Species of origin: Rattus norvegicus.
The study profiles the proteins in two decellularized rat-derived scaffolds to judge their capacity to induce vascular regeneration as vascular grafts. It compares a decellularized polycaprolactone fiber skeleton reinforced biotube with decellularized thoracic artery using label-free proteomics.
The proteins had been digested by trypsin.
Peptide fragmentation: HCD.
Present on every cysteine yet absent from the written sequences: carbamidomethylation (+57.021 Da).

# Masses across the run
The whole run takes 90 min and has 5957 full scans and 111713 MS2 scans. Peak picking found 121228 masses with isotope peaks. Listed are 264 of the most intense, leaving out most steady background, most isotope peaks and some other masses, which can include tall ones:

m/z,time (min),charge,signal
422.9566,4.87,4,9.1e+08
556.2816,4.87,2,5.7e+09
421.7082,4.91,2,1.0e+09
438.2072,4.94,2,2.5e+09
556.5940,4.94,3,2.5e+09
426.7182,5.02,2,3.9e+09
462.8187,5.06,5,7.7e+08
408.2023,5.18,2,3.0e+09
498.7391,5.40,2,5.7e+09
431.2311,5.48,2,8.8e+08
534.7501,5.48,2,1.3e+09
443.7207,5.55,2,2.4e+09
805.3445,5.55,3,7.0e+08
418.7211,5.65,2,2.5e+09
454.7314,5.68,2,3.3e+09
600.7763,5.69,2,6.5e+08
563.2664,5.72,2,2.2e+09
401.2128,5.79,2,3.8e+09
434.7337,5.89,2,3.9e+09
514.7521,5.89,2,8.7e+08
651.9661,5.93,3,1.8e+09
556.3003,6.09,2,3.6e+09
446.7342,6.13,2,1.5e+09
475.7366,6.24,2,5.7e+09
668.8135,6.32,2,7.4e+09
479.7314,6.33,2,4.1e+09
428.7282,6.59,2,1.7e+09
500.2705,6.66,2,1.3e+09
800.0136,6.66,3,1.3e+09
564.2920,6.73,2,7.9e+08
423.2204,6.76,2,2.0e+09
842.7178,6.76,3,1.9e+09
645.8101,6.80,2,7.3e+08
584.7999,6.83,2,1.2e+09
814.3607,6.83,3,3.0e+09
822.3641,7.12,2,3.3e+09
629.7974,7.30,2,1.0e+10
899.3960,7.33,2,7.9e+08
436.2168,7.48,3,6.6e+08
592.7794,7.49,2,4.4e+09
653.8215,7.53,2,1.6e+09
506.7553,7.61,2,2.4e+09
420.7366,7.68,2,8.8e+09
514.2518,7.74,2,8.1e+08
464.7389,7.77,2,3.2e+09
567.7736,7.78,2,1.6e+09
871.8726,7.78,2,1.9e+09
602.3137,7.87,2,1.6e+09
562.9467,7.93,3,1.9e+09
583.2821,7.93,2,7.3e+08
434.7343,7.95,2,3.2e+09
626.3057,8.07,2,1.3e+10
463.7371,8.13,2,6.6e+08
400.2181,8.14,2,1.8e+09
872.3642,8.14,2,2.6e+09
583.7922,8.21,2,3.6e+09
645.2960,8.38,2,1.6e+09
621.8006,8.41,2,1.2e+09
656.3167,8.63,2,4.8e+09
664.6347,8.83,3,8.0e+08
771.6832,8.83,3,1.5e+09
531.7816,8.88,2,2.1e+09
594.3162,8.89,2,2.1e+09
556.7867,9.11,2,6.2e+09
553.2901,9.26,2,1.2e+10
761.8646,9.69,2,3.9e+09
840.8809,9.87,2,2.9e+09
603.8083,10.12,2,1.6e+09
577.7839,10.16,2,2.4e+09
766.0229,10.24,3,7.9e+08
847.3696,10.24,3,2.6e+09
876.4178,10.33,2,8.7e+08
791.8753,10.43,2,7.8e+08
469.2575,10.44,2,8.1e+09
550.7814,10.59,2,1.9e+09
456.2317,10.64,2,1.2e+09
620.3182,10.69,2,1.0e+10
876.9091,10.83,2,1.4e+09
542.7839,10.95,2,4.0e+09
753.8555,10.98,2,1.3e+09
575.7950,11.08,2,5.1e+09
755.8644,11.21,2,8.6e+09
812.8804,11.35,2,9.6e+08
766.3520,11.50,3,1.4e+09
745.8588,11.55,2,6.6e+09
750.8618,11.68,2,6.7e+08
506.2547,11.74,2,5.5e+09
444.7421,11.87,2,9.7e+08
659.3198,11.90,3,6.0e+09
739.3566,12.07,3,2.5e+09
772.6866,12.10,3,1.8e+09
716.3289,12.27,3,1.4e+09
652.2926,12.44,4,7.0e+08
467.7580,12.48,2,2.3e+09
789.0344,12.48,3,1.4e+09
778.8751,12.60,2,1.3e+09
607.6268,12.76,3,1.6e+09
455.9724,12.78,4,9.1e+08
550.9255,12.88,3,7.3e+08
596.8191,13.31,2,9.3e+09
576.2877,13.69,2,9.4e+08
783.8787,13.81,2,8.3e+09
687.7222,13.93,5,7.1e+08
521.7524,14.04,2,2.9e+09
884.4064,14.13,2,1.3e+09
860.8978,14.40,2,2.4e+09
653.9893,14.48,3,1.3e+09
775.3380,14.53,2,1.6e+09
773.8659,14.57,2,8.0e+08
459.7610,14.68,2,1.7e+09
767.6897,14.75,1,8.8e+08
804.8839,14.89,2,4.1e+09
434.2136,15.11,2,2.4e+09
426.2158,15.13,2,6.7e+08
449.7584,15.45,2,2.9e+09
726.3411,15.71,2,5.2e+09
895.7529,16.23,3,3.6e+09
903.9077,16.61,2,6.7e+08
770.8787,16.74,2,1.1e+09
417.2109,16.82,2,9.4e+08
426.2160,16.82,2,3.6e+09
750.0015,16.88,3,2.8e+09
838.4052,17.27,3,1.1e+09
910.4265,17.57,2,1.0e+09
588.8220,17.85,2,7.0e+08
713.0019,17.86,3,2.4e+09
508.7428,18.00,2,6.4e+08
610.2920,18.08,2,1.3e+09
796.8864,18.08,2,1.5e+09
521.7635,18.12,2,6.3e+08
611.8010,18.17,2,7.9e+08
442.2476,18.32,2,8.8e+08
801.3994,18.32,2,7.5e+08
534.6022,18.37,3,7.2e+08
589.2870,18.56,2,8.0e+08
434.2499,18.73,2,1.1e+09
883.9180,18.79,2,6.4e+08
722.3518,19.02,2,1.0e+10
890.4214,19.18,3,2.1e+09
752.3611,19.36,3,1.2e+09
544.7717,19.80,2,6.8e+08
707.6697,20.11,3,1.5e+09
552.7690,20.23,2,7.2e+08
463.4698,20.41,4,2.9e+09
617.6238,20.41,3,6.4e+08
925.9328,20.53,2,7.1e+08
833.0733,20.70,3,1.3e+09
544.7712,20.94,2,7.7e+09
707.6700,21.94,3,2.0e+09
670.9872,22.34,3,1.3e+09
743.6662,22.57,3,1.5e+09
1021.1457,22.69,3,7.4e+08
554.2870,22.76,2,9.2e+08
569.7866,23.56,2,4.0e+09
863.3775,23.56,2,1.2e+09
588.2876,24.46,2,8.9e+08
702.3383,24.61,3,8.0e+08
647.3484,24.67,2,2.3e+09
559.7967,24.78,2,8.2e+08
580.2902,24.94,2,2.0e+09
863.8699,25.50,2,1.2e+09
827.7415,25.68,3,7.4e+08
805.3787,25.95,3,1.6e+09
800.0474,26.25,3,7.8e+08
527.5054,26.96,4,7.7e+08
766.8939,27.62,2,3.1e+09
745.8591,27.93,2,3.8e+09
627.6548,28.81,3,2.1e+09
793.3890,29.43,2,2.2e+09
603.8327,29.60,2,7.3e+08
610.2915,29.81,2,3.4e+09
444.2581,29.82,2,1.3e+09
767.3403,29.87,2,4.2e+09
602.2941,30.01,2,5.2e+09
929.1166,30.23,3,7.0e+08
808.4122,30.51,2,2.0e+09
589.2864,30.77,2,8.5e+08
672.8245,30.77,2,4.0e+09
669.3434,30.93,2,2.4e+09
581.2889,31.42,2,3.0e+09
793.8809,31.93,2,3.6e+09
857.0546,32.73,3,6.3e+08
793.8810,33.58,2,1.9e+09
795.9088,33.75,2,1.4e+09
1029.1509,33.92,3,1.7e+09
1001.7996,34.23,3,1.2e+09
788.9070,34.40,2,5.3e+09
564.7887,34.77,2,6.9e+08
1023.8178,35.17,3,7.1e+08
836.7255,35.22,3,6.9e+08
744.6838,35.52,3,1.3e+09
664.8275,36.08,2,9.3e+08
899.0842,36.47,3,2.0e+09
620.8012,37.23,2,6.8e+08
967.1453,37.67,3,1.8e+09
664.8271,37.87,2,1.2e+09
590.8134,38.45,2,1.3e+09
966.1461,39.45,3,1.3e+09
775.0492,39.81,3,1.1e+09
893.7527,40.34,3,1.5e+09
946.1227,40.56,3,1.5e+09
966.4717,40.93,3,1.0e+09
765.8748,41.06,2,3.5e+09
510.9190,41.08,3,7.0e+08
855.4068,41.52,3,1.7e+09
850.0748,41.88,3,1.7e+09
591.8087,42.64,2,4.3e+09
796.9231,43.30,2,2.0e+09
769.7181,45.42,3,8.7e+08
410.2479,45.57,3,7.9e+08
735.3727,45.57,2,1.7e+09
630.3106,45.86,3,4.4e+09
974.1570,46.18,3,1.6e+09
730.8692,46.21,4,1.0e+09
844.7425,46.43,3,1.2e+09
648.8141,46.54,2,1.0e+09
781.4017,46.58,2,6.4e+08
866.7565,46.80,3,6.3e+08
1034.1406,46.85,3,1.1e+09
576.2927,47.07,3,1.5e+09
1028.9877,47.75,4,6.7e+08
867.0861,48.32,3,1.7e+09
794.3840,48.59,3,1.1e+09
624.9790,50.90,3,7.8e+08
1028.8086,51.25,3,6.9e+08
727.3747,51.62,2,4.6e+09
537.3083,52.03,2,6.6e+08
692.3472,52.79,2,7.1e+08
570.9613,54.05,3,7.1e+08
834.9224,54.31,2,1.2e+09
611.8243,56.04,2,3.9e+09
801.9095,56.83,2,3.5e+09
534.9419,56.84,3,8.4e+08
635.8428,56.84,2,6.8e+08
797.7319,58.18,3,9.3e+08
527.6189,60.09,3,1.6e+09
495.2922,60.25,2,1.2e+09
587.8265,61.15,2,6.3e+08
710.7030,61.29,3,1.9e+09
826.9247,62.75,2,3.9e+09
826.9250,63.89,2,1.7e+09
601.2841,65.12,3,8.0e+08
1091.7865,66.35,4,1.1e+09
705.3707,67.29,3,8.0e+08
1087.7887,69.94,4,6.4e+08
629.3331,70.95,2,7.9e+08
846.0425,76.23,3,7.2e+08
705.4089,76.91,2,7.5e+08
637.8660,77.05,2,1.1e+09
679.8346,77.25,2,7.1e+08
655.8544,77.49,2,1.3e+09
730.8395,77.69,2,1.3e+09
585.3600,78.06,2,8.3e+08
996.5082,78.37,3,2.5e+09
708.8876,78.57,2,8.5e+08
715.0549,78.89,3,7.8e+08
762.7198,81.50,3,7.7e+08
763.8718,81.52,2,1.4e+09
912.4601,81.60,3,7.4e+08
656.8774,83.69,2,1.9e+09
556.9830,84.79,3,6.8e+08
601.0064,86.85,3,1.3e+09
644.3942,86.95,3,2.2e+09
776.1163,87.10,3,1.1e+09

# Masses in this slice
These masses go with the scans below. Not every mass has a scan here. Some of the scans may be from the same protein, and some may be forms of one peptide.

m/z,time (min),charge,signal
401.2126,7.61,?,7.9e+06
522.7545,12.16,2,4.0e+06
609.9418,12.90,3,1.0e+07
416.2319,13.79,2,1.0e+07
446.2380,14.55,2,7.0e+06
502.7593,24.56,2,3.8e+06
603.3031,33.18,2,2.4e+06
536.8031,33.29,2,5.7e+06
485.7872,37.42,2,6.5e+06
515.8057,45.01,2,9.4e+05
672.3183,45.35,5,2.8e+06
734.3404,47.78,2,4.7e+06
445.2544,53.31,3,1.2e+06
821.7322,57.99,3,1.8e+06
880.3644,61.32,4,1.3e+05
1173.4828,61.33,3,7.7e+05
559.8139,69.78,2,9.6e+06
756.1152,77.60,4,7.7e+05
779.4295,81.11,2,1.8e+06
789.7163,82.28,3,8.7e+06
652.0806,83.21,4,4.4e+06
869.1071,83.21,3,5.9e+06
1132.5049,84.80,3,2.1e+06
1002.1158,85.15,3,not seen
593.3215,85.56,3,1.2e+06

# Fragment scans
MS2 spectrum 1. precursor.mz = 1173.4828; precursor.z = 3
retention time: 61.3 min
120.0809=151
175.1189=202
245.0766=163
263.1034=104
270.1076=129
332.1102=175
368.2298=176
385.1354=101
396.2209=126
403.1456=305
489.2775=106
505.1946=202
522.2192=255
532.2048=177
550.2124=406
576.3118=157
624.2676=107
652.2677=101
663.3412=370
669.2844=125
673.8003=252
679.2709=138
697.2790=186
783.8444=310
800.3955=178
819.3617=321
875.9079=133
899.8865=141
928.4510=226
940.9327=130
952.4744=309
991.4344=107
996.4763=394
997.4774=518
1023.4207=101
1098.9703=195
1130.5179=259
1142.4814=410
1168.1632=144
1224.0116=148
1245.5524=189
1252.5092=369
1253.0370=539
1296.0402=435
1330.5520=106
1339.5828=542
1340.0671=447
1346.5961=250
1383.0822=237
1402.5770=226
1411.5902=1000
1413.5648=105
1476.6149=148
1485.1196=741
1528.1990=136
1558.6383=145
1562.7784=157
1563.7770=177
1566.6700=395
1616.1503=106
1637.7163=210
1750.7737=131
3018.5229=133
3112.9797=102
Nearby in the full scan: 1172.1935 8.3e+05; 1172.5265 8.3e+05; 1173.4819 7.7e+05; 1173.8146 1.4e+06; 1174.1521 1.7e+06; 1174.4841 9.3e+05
Best hit: ASEDFFGSSSGYSSEDDLAGYTDSDQHSSGSGLR (confident, 99%)
Protein: Similar to SUN2 (Predicted), isoform CRA_a (Sun2, A6HST7)
Matched peaks:
  120.0809 imm F
  175.1189 y1+
  245.0766 internal ED
  263.1034 internal DF
  270.1076 b3-H2O+
  332.1102 internal SED
  385.1354 b4-H2O+
  403.1456 b4+
  489.2775 y5+
  522.2192 a5+
  532.2048 b5-H2O+
  550.2124 b5+
  576.3118 y6+
  663.3412 y7+
  669.2844 a6+
  673.8003 y13++
  679.2709 b6-H2O+
  697.2790 b6+
  783.8444 y15++
  800.3955 y8+
  819.3617 y16++
  875.9079 y17++
  928.4510 y9+
  1098.9703 y21++
  1130.5179 y11+
  1142.4814 y22++
  1224.0116 y23++
  1245.5524 y12+
  1252.5092 y24++
  1296.0402 y25++
  1330.5520 y26-H2O++
  1339.5828 y26++
  1346.5961 y13+
  1383.0822 y27++
  1402.5770 y28-H2O++
  1411.5902 y28++
  1476.6149 y29-NH3++
  1485.1196 y29++
  1558.6383 y30++
  1566.6700 y15+
  1616.1503 b32++
  1637.7163 y16+
  1750.7737 y17+

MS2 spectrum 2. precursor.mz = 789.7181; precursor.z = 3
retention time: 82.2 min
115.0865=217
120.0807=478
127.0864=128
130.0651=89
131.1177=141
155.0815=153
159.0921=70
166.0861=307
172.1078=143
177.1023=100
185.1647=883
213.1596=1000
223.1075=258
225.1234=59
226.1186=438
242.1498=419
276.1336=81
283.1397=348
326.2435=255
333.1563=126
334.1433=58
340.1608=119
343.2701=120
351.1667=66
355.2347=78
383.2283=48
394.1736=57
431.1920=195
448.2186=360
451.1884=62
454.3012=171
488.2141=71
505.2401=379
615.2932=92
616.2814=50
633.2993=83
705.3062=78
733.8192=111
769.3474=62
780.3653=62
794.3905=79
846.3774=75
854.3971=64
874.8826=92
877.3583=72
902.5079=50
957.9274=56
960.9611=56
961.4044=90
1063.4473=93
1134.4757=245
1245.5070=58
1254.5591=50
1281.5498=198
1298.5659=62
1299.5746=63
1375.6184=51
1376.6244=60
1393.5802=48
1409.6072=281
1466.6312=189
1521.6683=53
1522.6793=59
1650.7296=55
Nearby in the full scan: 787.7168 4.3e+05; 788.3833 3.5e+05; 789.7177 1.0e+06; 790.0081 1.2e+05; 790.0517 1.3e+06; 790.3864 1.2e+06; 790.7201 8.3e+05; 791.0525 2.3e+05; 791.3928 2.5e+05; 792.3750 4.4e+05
Best hit: VILQPDVHPGNCWAFQGPQGF (confident, 99%)
Protein: Similar to SUN2 (Predicted), isoform CRA_a (Sun2, A6HST7)
Matched peaks:
  120.0807 imm F
  127.0864 internal PG-CO
  155.0815 internal PG
  159.0921 imm W
  166.0861 y1+
  185.1647 a2+
  213.1596 b2+
  223.1075 y2+
  226.1186 internal QP
  242.1498 internal LQ
  276.1336 internal FQ
  283.1397 internal QGP
  326.2435 b3+
  333.1563 y3-H2O+
  334.1433 y3-NH3+
  340.1608 internal GPQG
  351.1667 y3+
  355.2347 internal ILQ
  431.1920 y4-NH3+
  448.2186 y4+
  454.3012 b4+
  488.2141 y5-NH3+
  505.2401 y5+
  633.2993 y6+
  780.3653 y7+
  794.3905 b14++
  902.5079 b8+

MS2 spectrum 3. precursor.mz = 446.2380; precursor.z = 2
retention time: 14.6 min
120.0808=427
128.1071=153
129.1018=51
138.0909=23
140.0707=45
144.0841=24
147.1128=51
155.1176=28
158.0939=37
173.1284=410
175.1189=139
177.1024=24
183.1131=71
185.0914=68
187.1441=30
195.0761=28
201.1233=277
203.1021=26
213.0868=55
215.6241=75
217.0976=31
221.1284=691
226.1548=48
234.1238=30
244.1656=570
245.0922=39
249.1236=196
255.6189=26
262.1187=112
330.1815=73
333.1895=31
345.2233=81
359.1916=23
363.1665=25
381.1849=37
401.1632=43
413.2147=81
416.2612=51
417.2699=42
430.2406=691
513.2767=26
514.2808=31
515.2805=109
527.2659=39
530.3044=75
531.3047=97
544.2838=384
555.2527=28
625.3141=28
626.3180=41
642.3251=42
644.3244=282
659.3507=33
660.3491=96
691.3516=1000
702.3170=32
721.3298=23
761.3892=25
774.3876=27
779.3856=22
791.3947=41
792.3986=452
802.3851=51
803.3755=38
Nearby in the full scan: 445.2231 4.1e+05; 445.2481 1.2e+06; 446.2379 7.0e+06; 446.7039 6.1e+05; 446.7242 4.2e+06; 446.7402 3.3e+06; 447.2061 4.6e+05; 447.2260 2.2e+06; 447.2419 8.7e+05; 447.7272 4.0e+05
Best hit: VTFNPGTR (confident, 99%)
Protein: T-cell surface glycoprotein CD4 (Cd4, P05540)
Matched peaks:
  120.0808 imm F
  158.0939 y1-NH3+
  173.1284 a2+
  175.1189 y1+
  183.1131 b2-H2O+
  201.1233 b2+
  215.6241 y4++
  221.1284 internal TF-CO
  234.1238 internal FN-CO
  249.1236 internal TF
  262.1187 internal FN
  330.1815 b3-H2O+
  333.1895 y3+
  363.1665 internal TFN
  413.2147 y4-NH3+
  430.2406 y4+
  544.2838 y5+
  691.3516 y6+
  774.3876 y7-H2O+
  792.3986 y7+

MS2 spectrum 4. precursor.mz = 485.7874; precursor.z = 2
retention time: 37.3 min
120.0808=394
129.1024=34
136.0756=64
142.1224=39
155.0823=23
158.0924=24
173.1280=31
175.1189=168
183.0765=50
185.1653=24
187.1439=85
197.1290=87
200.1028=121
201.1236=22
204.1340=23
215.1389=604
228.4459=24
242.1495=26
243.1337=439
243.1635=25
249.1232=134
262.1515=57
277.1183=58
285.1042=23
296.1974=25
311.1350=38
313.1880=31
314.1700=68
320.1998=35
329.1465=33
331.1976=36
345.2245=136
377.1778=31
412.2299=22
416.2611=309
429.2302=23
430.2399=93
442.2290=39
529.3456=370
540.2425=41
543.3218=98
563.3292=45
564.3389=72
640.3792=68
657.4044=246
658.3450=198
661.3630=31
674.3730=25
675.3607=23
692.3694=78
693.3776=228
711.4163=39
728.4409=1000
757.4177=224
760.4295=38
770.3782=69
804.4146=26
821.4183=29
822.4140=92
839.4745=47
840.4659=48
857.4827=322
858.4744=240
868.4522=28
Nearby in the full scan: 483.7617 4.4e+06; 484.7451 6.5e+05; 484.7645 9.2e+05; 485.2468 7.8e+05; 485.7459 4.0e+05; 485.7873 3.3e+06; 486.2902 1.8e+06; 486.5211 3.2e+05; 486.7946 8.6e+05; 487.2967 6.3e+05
Best hit: LEAQLAGLR (confident, 99%)
Protein: Similar to SUN2 (Predicted), isoform CRA_a (Sun2, A6HST7)
Matched peaks:
  158.0924 y1-NH3+
  175.1189 y1+
  200.1028 internal AQ
  215.1389 a2+
  242.1495 internal QL
  243.1337 b2+
  311.1350 internal EAQ-H2O
  313.1880 internal AQL
  314.1700 b3+
  329.1465 internal EAQ
  345.2245 y3+
  416.2611 y4+
  442.2290 b4+
  529.3456 y5+
  640.3792 y6-NH3+
  657.4044 y6+
  711.4163 y7-NH3+
  728.4409 y7+
  839.4745 y8-H2O+
  857.4827 y8+

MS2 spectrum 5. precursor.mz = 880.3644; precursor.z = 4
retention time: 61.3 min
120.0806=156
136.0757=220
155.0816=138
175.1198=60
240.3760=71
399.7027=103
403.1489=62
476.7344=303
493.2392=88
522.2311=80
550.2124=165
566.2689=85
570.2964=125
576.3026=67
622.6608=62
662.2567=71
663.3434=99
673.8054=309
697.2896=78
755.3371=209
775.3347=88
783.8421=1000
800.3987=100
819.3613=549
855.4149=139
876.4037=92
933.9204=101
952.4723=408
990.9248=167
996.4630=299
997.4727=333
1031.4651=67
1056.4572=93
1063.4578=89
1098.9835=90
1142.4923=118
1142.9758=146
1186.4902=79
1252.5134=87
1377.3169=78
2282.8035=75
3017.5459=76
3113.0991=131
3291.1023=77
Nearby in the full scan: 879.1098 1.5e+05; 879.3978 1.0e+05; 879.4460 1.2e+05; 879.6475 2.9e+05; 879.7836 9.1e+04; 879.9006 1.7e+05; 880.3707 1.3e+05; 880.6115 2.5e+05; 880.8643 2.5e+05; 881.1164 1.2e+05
Same neutral mass as scan 1, at another charge and at about the same time. Shared peaks include that scan's y7+, y8+, y13++, y15++, y16++, y21++, y22++ and y24++.
Best hit: ASEDFFGSSSGYSSEDDLAGYTDSDQHSSGSGLR (fairly confident, 90%)
Protein: Similar to SUN2 (Predicted), isoform CRA_a (Sun2, A6HST7)
Matched peaks:
  120.0806 imm F
  136.0757 imm Y
  175.1198 y1+
  403.1489 b4+
  550.2124 b5+
  576.3026 y6+
  663.3434 y7+
  673.8054 y13++
  697.2896 b6+
  755.3371 y14++
  775.3347 y15-NH3++
  783.8421 y15++
  800.3987 y8+
  819.3613 y16++
  990.9248 y19++
  1098.9835 y21++
  1142.4923 y22++
  1252.5134 y24++

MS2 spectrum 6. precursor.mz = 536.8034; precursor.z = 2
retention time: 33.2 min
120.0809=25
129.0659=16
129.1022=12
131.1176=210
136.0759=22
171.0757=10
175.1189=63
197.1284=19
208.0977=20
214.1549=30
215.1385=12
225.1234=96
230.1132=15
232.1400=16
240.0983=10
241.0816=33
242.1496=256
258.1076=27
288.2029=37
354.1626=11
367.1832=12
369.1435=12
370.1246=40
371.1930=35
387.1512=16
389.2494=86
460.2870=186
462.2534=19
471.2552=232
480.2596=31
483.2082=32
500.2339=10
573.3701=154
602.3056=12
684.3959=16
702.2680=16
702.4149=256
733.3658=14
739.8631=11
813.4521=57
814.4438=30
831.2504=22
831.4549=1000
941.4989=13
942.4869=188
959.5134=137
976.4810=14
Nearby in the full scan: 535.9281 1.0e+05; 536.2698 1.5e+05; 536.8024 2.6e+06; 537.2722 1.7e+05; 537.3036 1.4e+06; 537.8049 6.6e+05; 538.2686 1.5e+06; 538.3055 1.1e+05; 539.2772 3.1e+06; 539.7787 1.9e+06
Best hit: IQEELATLR (confident, 99%)
Protein: Similar to SUN2 (Predicted), isoform CRA_a (Sun2, A6HST7)
Matched peaks:
  175.1189 y1+
  197.1284 internal TL-H2O
  214.1549 a2+
  215.1385 internal TL
  225.1234 b2-NH3+
  230.1132 internal QE-CO
  240.0983 internal QE-H2O
  242.1496 b2+
  258.1076 internal QE
  288.2029 y2+
  354.1626 b3-NH3+
  371.1930 b3+
  387.1512 internal QEE
  389.2494 y3+
  460.2870 y4+
  471.2552 y8-H2O++
  480.2596 y8++
  483.2082 b4-NH3+
  500.2339 b4+
  573.3701 y5+
  684.3959 y6-H2O+
  702.4149 y6+
  813.4521 y7-H2O+
  831.4549 y7+
  941.4989 y8-H2O+
  942.4869 y8-NH3+
  959.5134 y8+

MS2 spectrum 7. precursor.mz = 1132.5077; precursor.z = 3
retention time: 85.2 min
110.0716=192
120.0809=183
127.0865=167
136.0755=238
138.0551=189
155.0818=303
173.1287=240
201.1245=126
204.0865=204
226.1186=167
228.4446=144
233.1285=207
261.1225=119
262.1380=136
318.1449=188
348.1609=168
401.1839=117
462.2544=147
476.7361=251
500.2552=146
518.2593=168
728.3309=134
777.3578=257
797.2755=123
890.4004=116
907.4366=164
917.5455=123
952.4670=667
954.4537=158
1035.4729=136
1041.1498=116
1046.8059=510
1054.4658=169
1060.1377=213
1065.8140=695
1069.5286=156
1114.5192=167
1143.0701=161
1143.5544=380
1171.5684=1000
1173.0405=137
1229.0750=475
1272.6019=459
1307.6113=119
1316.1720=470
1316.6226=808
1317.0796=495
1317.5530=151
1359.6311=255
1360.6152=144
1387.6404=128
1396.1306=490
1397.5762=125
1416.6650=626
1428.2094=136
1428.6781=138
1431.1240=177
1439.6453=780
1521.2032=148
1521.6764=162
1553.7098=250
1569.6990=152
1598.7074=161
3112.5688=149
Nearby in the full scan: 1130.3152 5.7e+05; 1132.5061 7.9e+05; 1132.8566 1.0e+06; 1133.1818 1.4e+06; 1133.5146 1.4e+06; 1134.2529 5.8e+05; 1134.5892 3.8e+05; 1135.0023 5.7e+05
Best hit: SLGPYSCSSN(+0.98)GPNLFFIHGPNLYCYSSIDK (fairly confident, 85%)
Protein: Hemopexin (Hpx, P20059)
Matched peaks:
  110.0716 imm H
  120.0809 imm F
  127.0865 internal GP-CO
  136.0755 imm Y
  155.0818 internal GP
  173.1287 a2+
  201.1245 b2+
  233.1285 internal PY-CO
  261.1225 internal PY
  262.1380 y2+
  318.1449 internal GPY
  348.1609 y6-NH3++
  462.2544 y4+
  500.2552 b5-H2O+
  518.2593 b5+
  777.3578 y13++
  907.4366 y15++
  1046.8059 y27+++
  1065.8140 y28+++
  1143.0701 y19++
  1171.5684 y20++
  1229.0750 y21++
  1272.6019 y22++
  1307.6113 y23-NH3++
  1359.6311 y11+
  1387.6404 y24-NH3++
  1396.1306 y24++
  1416.6650 y12+
  1431.1240 y25-NH3++
  1439.6453 y25++
  1521.2032 y26++
  1553.7098 y13+
  1569.6990 y27++

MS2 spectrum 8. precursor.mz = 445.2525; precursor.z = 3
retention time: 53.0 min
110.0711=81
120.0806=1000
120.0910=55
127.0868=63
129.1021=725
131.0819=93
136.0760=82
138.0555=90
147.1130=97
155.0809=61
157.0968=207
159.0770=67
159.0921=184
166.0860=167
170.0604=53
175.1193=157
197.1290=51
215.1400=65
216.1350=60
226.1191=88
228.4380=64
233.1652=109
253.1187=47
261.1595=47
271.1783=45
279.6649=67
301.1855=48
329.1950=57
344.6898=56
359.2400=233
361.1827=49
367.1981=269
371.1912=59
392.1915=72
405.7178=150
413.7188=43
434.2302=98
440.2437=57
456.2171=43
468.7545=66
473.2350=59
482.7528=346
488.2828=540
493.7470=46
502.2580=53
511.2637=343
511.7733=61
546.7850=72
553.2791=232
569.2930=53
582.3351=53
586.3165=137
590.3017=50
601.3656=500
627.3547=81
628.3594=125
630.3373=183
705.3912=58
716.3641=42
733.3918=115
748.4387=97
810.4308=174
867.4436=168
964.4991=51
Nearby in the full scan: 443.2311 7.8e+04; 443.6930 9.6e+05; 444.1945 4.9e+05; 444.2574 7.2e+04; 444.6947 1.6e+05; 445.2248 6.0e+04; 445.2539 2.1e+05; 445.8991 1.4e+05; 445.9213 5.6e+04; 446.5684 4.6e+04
Best hit: SKEQLFLEAIR (confident, 98%)
Protein: IgG receptor FcRn large subunit p51 (Fcgrt, P13599)
Matched peaks:
  120.0806 imm F
  175.1193 y1+
  216.1350 b2+
  271.1783 y2-NH3+
  301.1855 y5++
  359.2400 y3+
  367.1981 b6++
  371.1912 internal EQL
  473.2350 b4+
  488.2828 y4+
  569.2930 b5-NH3+
  586.3165 b5+
  601.3656 y5+
  705.3912 a6+
  716.3641 b6-NH3+
  733.3918 b6+
  748.4387 y6+

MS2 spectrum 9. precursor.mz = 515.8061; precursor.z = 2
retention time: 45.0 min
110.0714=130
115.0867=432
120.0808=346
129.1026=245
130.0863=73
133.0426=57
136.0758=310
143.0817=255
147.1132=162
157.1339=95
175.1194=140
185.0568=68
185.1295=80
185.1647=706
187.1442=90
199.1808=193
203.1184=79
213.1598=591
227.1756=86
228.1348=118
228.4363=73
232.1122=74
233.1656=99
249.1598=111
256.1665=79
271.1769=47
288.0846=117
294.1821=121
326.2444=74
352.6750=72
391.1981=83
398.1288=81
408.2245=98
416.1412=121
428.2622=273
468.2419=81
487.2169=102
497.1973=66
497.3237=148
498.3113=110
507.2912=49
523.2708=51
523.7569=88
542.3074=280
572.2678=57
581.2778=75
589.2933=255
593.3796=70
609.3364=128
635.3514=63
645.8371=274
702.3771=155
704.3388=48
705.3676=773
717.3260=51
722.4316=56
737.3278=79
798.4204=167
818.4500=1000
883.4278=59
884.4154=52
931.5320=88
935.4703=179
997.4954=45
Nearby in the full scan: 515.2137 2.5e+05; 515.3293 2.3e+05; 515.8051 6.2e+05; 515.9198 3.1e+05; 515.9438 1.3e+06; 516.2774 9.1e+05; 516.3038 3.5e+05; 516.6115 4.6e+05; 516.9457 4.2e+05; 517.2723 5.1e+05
Best hit: VIIYNPVGR (confident, 99%)
Protein: Alpha-mannosidase (Man2b1, F7FG85)
Matched peaks:
  136.0758 imm Y
  175.1194 y1+
  185.1647 a2+
  199.1808 internal II-CO
  213.1598 b2+
  227.1756 internal II
  326.2444 b3+
  391.1981 internal IYN
  428.2622 y4+
  507.2912 parent-NH3++
  542.3074 y5+
  705.3676 y6+
  818.4500 y7+
  931.5320 y8+
Probably mixed in: AALLNQHYQVNFK (3+, m/z 515.94): b2+ 143.0817, y1+ 147.1132, b3+ 256.1665, y2+ 294.1821, y3+ 408.2245, y5+ 635.3514, y6+ 798.4204, y7+ 935.4703

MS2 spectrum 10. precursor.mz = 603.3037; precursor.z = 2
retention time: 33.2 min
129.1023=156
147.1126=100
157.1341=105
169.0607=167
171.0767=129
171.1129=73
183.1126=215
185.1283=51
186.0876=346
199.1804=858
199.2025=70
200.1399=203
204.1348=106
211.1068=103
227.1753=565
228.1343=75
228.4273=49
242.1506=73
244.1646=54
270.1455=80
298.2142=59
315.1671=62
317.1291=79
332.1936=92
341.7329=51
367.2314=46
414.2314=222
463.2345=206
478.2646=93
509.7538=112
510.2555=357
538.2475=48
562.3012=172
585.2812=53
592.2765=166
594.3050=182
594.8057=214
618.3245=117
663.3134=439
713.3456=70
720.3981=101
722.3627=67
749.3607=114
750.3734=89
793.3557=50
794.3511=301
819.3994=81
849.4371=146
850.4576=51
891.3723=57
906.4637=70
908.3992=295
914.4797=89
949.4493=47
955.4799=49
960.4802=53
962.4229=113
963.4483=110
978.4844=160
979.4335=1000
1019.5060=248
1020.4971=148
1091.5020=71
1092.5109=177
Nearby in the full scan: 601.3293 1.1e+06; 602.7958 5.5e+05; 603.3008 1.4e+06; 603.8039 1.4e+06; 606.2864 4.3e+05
Best hit: ILANMAEMQGK (confident, 99%)
Protein: Similar to SUN2 (Predicted), isoform CRA_a (Sun2, A6HST7)
Matched peaks:
  129.1023 y1-H2O+
  147.1126 y1+
  157.1341 internal LA-CO
  185.1283 internal LA
  186.0876 internal AN
  199.1804 a2+
  204.1348 y2+
  227.1753 b2+
  298.2142 b3+
  315.1671 y3-NH3+
  317.1291 internal ANM
  332.1936 y3+
  463.2345 y4+
  538.2475 y10-NH3++
  592.2765 y5+
  594.3050 parent-H2O++
  594.8057 parent-H2O++ isotope
  663.3134 y6+
  794.3511 y7+
  891.3723 y8-NH3+
  908.3992 y8+
  979.4335 y9+
  1092.5109 y10+

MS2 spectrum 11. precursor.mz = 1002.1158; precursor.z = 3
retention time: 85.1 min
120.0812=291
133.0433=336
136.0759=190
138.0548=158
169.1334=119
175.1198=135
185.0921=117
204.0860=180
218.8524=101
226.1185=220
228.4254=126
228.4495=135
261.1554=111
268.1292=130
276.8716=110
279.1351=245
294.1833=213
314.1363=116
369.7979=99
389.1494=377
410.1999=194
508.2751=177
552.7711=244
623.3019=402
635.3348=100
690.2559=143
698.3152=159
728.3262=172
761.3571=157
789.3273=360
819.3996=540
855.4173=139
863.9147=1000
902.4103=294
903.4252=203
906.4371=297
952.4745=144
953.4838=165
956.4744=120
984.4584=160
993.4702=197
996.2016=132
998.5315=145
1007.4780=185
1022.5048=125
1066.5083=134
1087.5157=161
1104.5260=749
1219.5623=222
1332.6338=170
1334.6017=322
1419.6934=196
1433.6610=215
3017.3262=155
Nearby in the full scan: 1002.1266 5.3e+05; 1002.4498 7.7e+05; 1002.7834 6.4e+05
Best hit: DLCWDVLCTDPPVVDDPTSPEFNANK (confident, 99%)
Protein: Alpha-mannosidase (Man2b1, F7FG85)
Matched peaks:
  120.0812 imm F
  133.0433 imm C(cam)
  185.0921 internal SP
  261.1554 y2+
  294.1833 internal PPV
  314.1363 internal TDP
  389.1494 b3+
  410.1999 y7++
  508.2751 internal PPVVD
  552.7711 y10++
  623.3019 internal PPVVDD
  690.2559 b5+
  789.3273 b6+
  819.3996 y7+
  855.4173 y16-NH3++
  863.9147 y16++
  902.4103 b7+
  906.4371 y8+
  1007.4780 y9+
  1087.5157 y10-NH3+
  1104.5260 y10+
  1219.5623 y11+
  1334.6017 y12+
  1433.6610 y13+

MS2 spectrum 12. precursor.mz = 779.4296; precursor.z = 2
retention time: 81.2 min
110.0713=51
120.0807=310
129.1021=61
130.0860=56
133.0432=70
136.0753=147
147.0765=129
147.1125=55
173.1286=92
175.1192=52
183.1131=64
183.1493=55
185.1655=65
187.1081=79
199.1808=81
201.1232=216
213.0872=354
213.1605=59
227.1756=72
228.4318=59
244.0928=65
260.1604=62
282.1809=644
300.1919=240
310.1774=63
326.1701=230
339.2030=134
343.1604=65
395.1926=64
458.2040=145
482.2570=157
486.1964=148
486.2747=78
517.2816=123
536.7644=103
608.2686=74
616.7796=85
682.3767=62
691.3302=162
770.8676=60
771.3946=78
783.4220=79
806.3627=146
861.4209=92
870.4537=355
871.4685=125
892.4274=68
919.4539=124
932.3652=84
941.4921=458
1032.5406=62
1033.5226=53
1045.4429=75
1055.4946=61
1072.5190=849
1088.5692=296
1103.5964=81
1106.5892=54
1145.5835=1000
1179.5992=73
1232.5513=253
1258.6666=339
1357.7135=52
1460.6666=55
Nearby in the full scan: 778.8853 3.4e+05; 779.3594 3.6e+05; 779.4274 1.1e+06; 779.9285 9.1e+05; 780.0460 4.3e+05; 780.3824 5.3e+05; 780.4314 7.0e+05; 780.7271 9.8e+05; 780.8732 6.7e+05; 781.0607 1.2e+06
Best hit: LSVLGFASTSITAYK (confident, 99%)
Protein: T-cell surface glycoprotein CD4 (Cd4, P05540)
Matched peaks:
  120.0807 imm F
  129.1021 y1-H2O+
  130.0860 y1-NH3+
  136.0753 imm Y
  147.1125 y1+
  173.1286 a2+
  183.1131 b2-H2O+
  185.1655 internal VL-CO
  187.1081 internal SV
  201.1232 b2+
  213.1605 internal VL
  282.1809 b3-H2O+
  300.1919 b3+
  310.1774 y2+
  482.2570 y4+
  682.3767 y6+
  783.4220 y7+
  870.4537 y8+
  941.4921 y9+
  1088.5692 y10+
  1145.5835 y11+
  1258.6666 y12+

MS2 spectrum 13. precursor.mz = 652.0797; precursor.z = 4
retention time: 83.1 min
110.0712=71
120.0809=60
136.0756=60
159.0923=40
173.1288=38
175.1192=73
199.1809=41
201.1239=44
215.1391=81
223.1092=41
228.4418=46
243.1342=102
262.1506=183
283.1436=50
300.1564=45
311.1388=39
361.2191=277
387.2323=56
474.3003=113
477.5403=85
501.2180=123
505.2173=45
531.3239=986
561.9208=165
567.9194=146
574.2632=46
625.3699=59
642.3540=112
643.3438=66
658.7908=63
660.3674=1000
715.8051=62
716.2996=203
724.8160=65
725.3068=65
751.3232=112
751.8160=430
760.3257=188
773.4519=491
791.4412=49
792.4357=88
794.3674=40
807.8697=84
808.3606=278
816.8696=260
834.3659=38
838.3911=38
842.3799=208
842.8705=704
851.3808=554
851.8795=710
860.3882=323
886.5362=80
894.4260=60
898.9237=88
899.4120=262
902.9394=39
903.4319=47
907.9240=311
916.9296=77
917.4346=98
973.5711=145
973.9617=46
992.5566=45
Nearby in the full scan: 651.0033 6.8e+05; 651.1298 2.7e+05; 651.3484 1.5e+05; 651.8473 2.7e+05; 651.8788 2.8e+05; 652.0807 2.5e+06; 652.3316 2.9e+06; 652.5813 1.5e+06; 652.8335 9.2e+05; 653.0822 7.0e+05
Best hit: QGAAGHGGGSSLSHEDALSLLEGLVSR (fairly confident, 90%)
Protein: Similar to SUN2 (Predicted), isoform CRA_a (Sun2, A6HST7)
Matched peaks:
  110.0712 imm H
  173.1288 internal SL-CO
  175.1192 y1+
  201.1239 internal SL
  215.1391 internal LE-CO
  243.1342 internal LE
  262.1506 y2+
  300.1564 internal DAL
  311.1388 b4-NH3+
  361.2191 y3+
  387.2323 y7++
  474.3003 y4+
  505.2173 b6-NH3+
  531.3239 y5+
  642.3540 y6-H2O+
  643.3438 y6-NH3+
  658.7908 b15-NH3++
  660.3674 y6+
  715.8051 b16-H2O++
  716.2996 b16-NH3++
  724.8160 b16++
  751.3232 b17-H2O++
  751.8160 b17-NH3++
  760.3257 b17++
  773.4519 y7+
  807.8697 b18-H2O++
  808.3606 b18-NH3++
  816.8696 b18++
  851.3808 b19-H2O++
  851.8795 b19-NH3++
  860.3882 b19++
  886.5362 y8+
  907.9240 b20-H2O++
  916.9296 b20++
  917.4346 b20++ isotope
  973.5711 y9+

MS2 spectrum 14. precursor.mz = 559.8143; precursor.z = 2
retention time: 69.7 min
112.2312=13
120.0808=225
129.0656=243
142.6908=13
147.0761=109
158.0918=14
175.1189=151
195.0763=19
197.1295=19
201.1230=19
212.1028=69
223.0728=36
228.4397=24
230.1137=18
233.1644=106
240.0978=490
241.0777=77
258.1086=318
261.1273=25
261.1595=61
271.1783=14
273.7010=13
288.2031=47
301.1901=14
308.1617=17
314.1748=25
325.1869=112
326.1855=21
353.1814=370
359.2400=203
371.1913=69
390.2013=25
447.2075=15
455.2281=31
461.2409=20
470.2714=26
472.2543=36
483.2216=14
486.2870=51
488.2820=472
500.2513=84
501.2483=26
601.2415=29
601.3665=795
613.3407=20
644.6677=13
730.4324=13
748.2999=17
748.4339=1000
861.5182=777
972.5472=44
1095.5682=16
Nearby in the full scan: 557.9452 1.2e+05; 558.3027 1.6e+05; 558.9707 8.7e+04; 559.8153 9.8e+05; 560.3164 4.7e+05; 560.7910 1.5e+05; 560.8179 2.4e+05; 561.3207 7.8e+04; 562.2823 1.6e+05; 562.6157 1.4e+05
Relative to scan 8, this peptide measures about 215.12 Da lighter. The peaks in common include scan 8's y1+, y3+, y4+, y5+, y5++ and y6+. Moved by the same mass: scan 8's b4+ to 258.1086 (b2+ here), b5+ to 371.1913 (b3+ here).
Best hit: EQLFLEAIR (confident, 99%)
Protein: IgG receptor FcRn large subunit p51 (Fcgrt, P13599)
Matched peaks:
  120.0808 imm F
  158.0918 y1-NH3+
  175.1189 y1+
  230.1137 a2+
  233.1644 internal LF-CO
  240.0978 b2-H2O+
  258.1086 b2+
  261.1595 internal LF
  271.1783 y2-NH3+
  288.2031 y2+
  301.1901 y5++
  353.1814 b3-H2O+
  359.2400 y3+
  371.1913 b3+
  390.2013 internal FLE
  461.2409 internal FLEA
  470.2714 y4-H2O+
  486.2870 y8-H2O++
  488.2820 y4+
  500.2513 b4-H2O+
  601.3665 y5+
  748.4339 y6+
  861.5182 y7+
  972.5472 y8-NH3+

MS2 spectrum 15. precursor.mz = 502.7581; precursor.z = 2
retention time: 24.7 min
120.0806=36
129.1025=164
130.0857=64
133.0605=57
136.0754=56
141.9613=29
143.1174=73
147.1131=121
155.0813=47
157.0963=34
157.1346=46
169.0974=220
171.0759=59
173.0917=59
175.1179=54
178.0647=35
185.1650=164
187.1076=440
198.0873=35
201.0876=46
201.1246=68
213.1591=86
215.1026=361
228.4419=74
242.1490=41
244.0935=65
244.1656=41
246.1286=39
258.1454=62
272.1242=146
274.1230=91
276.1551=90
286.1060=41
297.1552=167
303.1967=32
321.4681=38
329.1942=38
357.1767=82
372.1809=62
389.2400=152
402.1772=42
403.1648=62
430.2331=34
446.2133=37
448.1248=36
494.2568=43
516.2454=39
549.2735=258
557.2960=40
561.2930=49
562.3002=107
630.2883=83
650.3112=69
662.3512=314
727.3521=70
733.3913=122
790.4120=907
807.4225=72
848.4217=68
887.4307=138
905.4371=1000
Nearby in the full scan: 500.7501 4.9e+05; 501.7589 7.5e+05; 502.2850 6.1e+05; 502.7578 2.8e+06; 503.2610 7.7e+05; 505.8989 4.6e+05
Best hit: VDGALCLEK (confident, 99%)
Protein: Hemopexin (Hpx, P20059)
Matched peaks:
  129.1025 y1-H2O+
  130.0857 y1-NH3+
  147.1131 y1+
  187.1076 a2+
  215.1026 b2+
  242.1490 internal GAL
  244.0935 internal DGA
  246.1286 internal LC-CO
  258.1454 y2-H2O+
  272.1242 b3+
  274.1230 internal LC
  276.1551 y2+
  357.1767 internal DGAL
  389.2400 y3+
  402.1772 internal GALC
  403.1648 internal CLE
  516.2454 internal LCLE
  549.2735 y4+
  662.3512 y5+
  733.3913 y6+
  790.4120 y7+
  887.4307 y8-H2O+
  905.4371 y8+

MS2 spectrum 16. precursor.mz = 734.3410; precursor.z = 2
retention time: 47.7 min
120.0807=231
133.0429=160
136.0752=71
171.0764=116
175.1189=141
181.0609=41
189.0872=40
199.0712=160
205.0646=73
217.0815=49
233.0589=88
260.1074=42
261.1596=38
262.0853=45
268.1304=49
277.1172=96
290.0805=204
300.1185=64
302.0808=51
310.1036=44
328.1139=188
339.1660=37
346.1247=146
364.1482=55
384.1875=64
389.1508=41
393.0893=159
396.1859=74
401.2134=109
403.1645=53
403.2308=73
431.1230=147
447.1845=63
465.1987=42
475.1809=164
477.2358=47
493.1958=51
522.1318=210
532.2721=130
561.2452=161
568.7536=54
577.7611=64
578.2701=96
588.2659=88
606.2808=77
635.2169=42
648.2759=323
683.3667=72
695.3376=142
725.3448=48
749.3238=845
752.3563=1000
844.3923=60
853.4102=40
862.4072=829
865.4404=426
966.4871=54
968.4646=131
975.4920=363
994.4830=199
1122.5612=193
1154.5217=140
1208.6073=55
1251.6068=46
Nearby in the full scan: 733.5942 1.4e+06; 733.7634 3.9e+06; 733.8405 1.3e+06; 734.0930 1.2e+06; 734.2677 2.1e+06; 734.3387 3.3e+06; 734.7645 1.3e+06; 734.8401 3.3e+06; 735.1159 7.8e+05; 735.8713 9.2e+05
Best hit: ESEFLLTSCPER (confident, 99%)
Protein: IgG receptor FcRn large subunit p51 (Fcgrt, P13599)
Matched peaks:
  120.0807 imm F
  133.0429 imm C(cam)
  175.1189 y1+
  189.0872 a2+
  199.0712 b2-H2O+
  217.0815 b2+
  261.1596 internal FL
  277.1172 internal EF
  328.1139 b3-H2O+
  346.1247 b3+
  364.1482 internal SEF
  384.1875 y3-NH3+
  401.2134 y3+
  465.1987 a4+
  475.1809 b4-H2O+
  477.2358 internal SEFL
  493.1958 b4+
  561.2452 y4+
  588.2659 b5-H2O+
  606.2808 b5+
  648.2759 y5+
  749.3238 y6+
  844.3923 y7-H2O+
  862.4072 y7+
  975.4920 y8+
  1122.5612 y9+
  1251.6068 y10+

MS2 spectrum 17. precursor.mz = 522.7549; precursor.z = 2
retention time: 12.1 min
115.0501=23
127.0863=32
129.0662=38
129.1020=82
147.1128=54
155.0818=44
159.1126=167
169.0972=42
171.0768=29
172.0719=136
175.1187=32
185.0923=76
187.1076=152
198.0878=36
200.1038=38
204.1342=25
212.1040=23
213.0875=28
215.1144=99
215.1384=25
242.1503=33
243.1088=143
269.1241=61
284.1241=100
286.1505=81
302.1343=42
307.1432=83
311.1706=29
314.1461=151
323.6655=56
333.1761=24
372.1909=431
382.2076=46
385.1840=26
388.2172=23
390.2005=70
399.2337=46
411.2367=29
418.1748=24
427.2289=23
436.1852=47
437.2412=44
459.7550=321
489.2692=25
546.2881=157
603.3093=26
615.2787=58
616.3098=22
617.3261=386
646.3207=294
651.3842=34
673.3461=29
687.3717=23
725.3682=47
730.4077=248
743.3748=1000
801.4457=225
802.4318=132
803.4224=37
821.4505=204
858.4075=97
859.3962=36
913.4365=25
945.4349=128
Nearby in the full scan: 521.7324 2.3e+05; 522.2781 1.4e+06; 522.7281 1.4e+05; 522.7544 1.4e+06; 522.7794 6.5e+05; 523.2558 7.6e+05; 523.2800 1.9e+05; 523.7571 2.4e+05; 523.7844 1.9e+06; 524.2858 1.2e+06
Best hit: VSDPPIECK (confident, 99%)
Protein: T-cell surface glycoprotein CD4 (Cd4, P05540)
Matched peaks:
  129.1020 y1-H2O+
  147.1128 y1+
  159.1126 a2+
  169.0972 b2-H2O+
  185.0923 internal DP-CO
  187.1076 b2+
  213.0875 internal DP
  284.1241 b3-H2O+
  302.1343 b3+
  307.1432 y2+
  323.6655 y5++
  372.1909 y6++
  418.1748 y3-H2O+
  436.1852 y3+
  437.2412 internal PPIE
  646.3207 y5+
  725.3682 y6-H2O+
  743.3748 y6+
  858.4075 y7+
  945.4349 y8+

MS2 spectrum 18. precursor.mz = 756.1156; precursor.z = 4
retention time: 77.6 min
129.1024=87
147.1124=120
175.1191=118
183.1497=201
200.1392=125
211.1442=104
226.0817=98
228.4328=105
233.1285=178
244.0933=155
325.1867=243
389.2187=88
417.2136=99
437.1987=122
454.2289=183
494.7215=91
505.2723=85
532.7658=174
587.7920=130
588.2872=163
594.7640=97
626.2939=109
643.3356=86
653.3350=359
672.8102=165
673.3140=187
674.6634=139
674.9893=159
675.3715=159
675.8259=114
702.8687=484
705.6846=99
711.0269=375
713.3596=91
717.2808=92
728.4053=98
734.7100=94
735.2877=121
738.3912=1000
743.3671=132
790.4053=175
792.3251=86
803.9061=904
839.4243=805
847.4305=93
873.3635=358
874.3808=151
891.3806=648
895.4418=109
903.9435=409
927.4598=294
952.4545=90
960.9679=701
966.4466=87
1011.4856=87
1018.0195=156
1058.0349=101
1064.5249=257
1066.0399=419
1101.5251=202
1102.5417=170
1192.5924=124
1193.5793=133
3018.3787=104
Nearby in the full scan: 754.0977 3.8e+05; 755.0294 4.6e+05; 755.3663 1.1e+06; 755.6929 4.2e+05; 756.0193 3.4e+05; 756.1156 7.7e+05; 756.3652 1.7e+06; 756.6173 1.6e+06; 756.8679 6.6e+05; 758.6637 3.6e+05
Best hit: VGPYGSGDSAPLNEAMAVLQHHDAVTGTAR (confident, 99%)
Protein: Alpha-mannosidase (Man2b1, F7FG85)
Matched peaks:
  129.1024 a2+
  175.1191 y1+
  183.1497 internal PL-CO
  211.1442 internal PL
  226.0817 internal NE-H2O
  244.0933 internal NE
  325.1867 internal PLN
  389.2187 a4+
  417.2136 b4+
  454.2289 internal PLNE
  505.2723 y5+
  532.7658 y10++
  587.7920 y11-H2O++
  588.2872 y11-NH3++
  653.3350 y12++
  675.3715 y7+
  702.8687 y13++
  711.0269 y20+++
  734.7100 y21+++
  738.3912 y14++
  790.4053 y8+
  803.9061 y15++
  839.4243 y16++
  873.3635 b10-H2O+
  891.3806 b10+
  895.4418 y17-NH3++
  903.9435 y17++
  927.4598 y9+
  952.4545 y18-NH3++
  960.9679 y18++
  1064.5249 y10+
  1066.0399 y20++
  1101.5251 b12+
  1192.5924 y11+
  1193.5793 y23-H2O++

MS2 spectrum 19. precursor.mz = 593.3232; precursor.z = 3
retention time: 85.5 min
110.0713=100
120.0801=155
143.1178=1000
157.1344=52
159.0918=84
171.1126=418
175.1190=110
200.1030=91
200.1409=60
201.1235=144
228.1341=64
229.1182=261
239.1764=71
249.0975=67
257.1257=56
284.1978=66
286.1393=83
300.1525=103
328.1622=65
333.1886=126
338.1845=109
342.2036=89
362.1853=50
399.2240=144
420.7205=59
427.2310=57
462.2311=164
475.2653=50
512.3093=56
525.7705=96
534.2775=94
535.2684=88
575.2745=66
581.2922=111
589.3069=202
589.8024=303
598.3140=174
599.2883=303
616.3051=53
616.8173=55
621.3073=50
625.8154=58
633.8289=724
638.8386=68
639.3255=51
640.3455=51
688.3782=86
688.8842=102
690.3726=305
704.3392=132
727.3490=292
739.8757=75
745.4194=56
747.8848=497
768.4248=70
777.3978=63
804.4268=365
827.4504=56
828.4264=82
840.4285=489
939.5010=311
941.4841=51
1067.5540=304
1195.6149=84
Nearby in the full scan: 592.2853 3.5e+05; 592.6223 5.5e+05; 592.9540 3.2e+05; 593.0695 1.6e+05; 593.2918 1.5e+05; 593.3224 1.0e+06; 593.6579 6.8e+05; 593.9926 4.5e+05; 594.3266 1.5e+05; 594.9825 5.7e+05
Best hit: GLLDLAQQVLQHEGTR (confident, 99%)
Protein: Mitochondrial thiamine pyrophosphate carrier (Slc25a19, Q6AYL0)
Matched peaks:
  110.0713 imm H
  143.1178 a2+
  171.1126 b2+
  175.1190 y1+
  200.1030 internal AQ
  200.1409 internal QV-CO
  201.1235 internal LD-CO
  228.1341 internal QV
  229.1182 internal LD
  257.1257 internal QQ
  284.1978 b3+
  300.1525 y5++
  328.1622 internal AQQ
  333.1886 y3+
  342.2036 internal LLD
  399.2240 b4+
  420.7205 y7++
  427.2310 internal AQQV
  462.2311 y4+
  512.3093 b5+
  525.7705 y9-NH3++
  534.2775 y9++
  589.3069 y10-H2O++
  589.8024 y10-NH3++
  598.3140 y10++
  599.2883 y5+
  633.8289 y11++
  690.3726 y12++
  727.3490 y6+
  747.8848 y13++
  804.4268 y14++
  840.4285 y7+
  939.5010 y8+
  1067.5540 y9+
  1195.6149 y10+

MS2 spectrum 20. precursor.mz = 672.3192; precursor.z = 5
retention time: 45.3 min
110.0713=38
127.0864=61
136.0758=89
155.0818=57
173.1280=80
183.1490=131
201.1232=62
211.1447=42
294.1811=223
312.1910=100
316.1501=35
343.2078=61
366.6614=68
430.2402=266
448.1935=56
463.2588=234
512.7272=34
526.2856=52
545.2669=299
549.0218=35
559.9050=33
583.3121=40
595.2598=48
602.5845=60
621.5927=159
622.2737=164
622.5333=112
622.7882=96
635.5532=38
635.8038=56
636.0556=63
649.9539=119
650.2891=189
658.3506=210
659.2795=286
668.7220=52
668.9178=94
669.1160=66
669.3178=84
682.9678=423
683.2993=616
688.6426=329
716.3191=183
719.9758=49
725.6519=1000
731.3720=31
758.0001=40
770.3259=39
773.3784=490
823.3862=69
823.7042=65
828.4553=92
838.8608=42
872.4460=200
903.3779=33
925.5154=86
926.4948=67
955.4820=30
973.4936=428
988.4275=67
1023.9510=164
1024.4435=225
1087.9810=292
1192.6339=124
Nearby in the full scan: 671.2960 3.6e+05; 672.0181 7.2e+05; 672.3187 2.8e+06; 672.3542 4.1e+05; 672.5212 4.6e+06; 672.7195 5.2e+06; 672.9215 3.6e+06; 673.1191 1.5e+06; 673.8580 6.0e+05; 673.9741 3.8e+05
Best hit: RGDEHHYQCQVEHEGLAQPLTVDLDSPAR (confident, 99%)
Protein: IgG receptor FcRn large subunit p51 (Fcgrt, P13599)
Matched peaks:
  110.0713 imm H
  136.0758 imm Y
  173.1280 internal TV-CO
  183.1490 internal PL-CO
  201.1232 internal TV
  211.1447 internal PL
  294.1811 internal PLT-H2O
  312.1910 internal PLT
  316.1501 internal TVD
  343.2078 y3+
  366.6614 b6++
  430.2402 y4+
  448.1935 b7++
  526.2856 internal PLTVD
  545.2669 y5+
  583.3121 y11-H2O++
  595.2598 b5+
  602.5845 b14+++
  621.5927 b15+++
  658.3506 y6+
  659.2795 b16+++
  668.7220 parent-H2O^5
  668.9178 parent-NH3^5
  669.1160 parent-NH3^5 isotope
  669.3178 parent-NH3^5 2nd isotope
  682.9678 b17+++
  683.2993 b17+++ isotope
  725.6519 b18+++
  758.0001 b19+++
  770.3259 b12++
  773.3784 y7+
  838.8608 b13++
  872.4460 y8+
  903.3779 b14++
  955.4820 y9-H2O+
  973.4936 y9+
  988.4275 b16++
  1023.9510 b17++
  1087.9810 b18++

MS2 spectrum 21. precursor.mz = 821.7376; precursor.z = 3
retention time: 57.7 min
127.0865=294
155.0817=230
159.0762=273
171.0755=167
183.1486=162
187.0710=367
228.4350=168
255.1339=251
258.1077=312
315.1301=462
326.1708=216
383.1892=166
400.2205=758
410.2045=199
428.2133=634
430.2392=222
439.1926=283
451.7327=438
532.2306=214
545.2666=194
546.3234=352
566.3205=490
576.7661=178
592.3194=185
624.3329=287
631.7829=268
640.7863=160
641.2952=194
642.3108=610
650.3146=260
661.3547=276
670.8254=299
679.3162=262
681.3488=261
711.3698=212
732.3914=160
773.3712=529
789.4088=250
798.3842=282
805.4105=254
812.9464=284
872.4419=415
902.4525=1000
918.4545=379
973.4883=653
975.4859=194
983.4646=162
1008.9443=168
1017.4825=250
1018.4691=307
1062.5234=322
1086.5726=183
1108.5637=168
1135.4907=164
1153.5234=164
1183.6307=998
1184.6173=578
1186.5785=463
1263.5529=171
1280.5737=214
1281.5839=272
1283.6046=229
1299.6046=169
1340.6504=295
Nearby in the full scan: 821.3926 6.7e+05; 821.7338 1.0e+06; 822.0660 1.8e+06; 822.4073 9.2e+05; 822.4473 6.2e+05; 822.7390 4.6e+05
Relative to scan 20, the neutral mass is about 894.37 Da lighter. Recurring here: scan 20's y4+, y5+, y7+, y8+ and y9+. Shifted by that mass, divided by the ion's charge: that scan's b17++ to 576.7661 (b10++ here), b18++ to 640.7863 (b11++ here).
Best hit: QCQVEHEGLAQPLTVDLDSPAR (fairly confident, 90%)
Protein: IgG receptor FcRn large subunit p51 (Fcgrt, P13599)
Matched peaks:
  428.2133 y8-NH3++
  430.2392 y4+
  532.2306 b9-H2O++
  545.2666 y5+
  576.7661 b10++
  592.3194 y11++
  631.7829 b11-H2O++
  640.7863 b11++
  773.3712 y7+
  872.4419 y8+
  973.4883 y9+
  1017.4825 b18++
  1086.5726 y10+
  1135.4907 b10-NH3+
  1183.6307 y11+
  1263.5529 b11-NH3+
  1280.5737 b11+
  1281.5839 b11+ isotope

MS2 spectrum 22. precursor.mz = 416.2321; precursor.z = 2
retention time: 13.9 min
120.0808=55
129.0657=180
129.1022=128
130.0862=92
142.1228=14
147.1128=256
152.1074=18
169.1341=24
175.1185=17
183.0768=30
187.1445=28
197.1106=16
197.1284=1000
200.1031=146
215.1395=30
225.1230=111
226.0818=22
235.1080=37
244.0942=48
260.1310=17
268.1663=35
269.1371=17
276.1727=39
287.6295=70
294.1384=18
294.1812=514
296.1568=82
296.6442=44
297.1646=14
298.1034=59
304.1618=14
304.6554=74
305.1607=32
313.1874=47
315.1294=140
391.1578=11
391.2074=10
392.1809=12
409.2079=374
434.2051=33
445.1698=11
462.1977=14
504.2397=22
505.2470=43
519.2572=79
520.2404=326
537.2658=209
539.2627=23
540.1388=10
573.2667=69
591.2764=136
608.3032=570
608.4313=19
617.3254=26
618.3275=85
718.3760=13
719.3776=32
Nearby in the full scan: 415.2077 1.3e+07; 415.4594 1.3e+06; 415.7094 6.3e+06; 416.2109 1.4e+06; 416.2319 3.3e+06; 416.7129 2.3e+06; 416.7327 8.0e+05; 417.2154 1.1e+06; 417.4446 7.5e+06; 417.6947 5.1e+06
Best hit: no reliable match

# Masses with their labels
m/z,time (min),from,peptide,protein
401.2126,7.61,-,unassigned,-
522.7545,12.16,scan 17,VSDPPIECK,Cd4
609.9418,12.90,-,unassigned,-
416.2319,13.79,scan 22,unassigned,-
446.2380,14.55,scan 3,VTFNPGTR,Cd4
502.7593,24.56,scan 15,VDGALCLEK,Hpx
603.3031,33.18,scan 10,ILANMAEMQGK,Sun2
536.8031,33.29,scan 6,IQEELATLR,Sun2
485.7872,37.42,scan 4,LEAQLAGLR,Sun2
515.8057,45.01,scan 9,VIIYNPVGR,Man2b1
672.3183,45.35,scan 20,RGDEHHYQCQVEHEGLAQPLTVDLDSPAR,Fcgrt
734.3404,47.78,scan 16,ESEFLLTSCPER,Fcgrt
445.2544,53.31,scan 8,SKEQLFLEAIR,Fcgrt
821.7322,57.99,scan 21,QCQVEHEGLAQPLTVDLDSPAR,Fcgrt
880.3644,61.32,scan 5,ASEDFFGSSSGYSSEDDLAGYTDSDQHSSGSGLR,Sun2
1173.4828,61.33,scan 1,ASEDFFGSSSGYSSEDDLAGYTDSDQHSSGSGLR,Sun2
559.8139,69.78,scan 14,EQLFLEAIR,Fcgrt
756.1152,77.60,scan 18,VGPYGSGDSAPLNEAMAVLQHHDAVTGTAR,Man2b1
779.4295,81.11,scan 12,LSVLGFASTSITAYK,Cd4
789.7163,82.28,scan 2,VILQPDVHPGNCWAFQGPQGF,Sun2
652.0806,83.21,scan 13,QGAAGHGGGSSLSHEDALSLLEGLVSR,Sun2
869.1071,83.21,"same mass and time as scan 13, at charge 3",QGAAGHGGGSSLSHEDALSLLEGLVSR,Sun2
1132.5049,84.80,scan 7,SLGPYSCSSN(+0.98)GPNLFFIHGPNLYCYSSIDK,Hpx
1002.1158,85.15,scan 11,DLCWDVLCTDPPVVDDPTSPEFNANK,Man2b1
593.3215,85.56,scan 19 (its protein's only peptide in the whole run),GLLDLAQQVLQHEGTR,Slc25a19 (rests on one peptide)

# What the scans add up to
- Scans 1, 2, 4, 5, 6, 10 and 13: 6 peptides of Similar to SUN2 (Predicted), isoform CRA_a (Sun2, A6HST7). These scans cover residues 133-166, 325-351, 368-376, 427-435, 505-515 and 603-623 of its 730 residues.
- Scans 3, 12 and 17: 3 peptides of T-cell surface glycoprotein CD4 (Cd4, P05540). These scans cover residues 127-134, 151-159 and 202-216 of its 457 residues.
- Scans 7 and 15: 2 peptides of Hemopexin (Hpx, P20059). These scans cover residues 401-439 of its 460 residues.
- Scans 8, 14, 16, 20 and 21: 5 peptides of IgG receptor FcRn large subunit p51 (Fcgrt, P13599). These scans cover residues 92-102, 175-186 and 268-296 of its 366 residues.
- Scans 9, 11 and 18: 3 peptides of Alpha-mannosidase (Man2b1, F7FG85). These scans cover residues 277-302, 436-465 and 523-531 of its 1020 residues.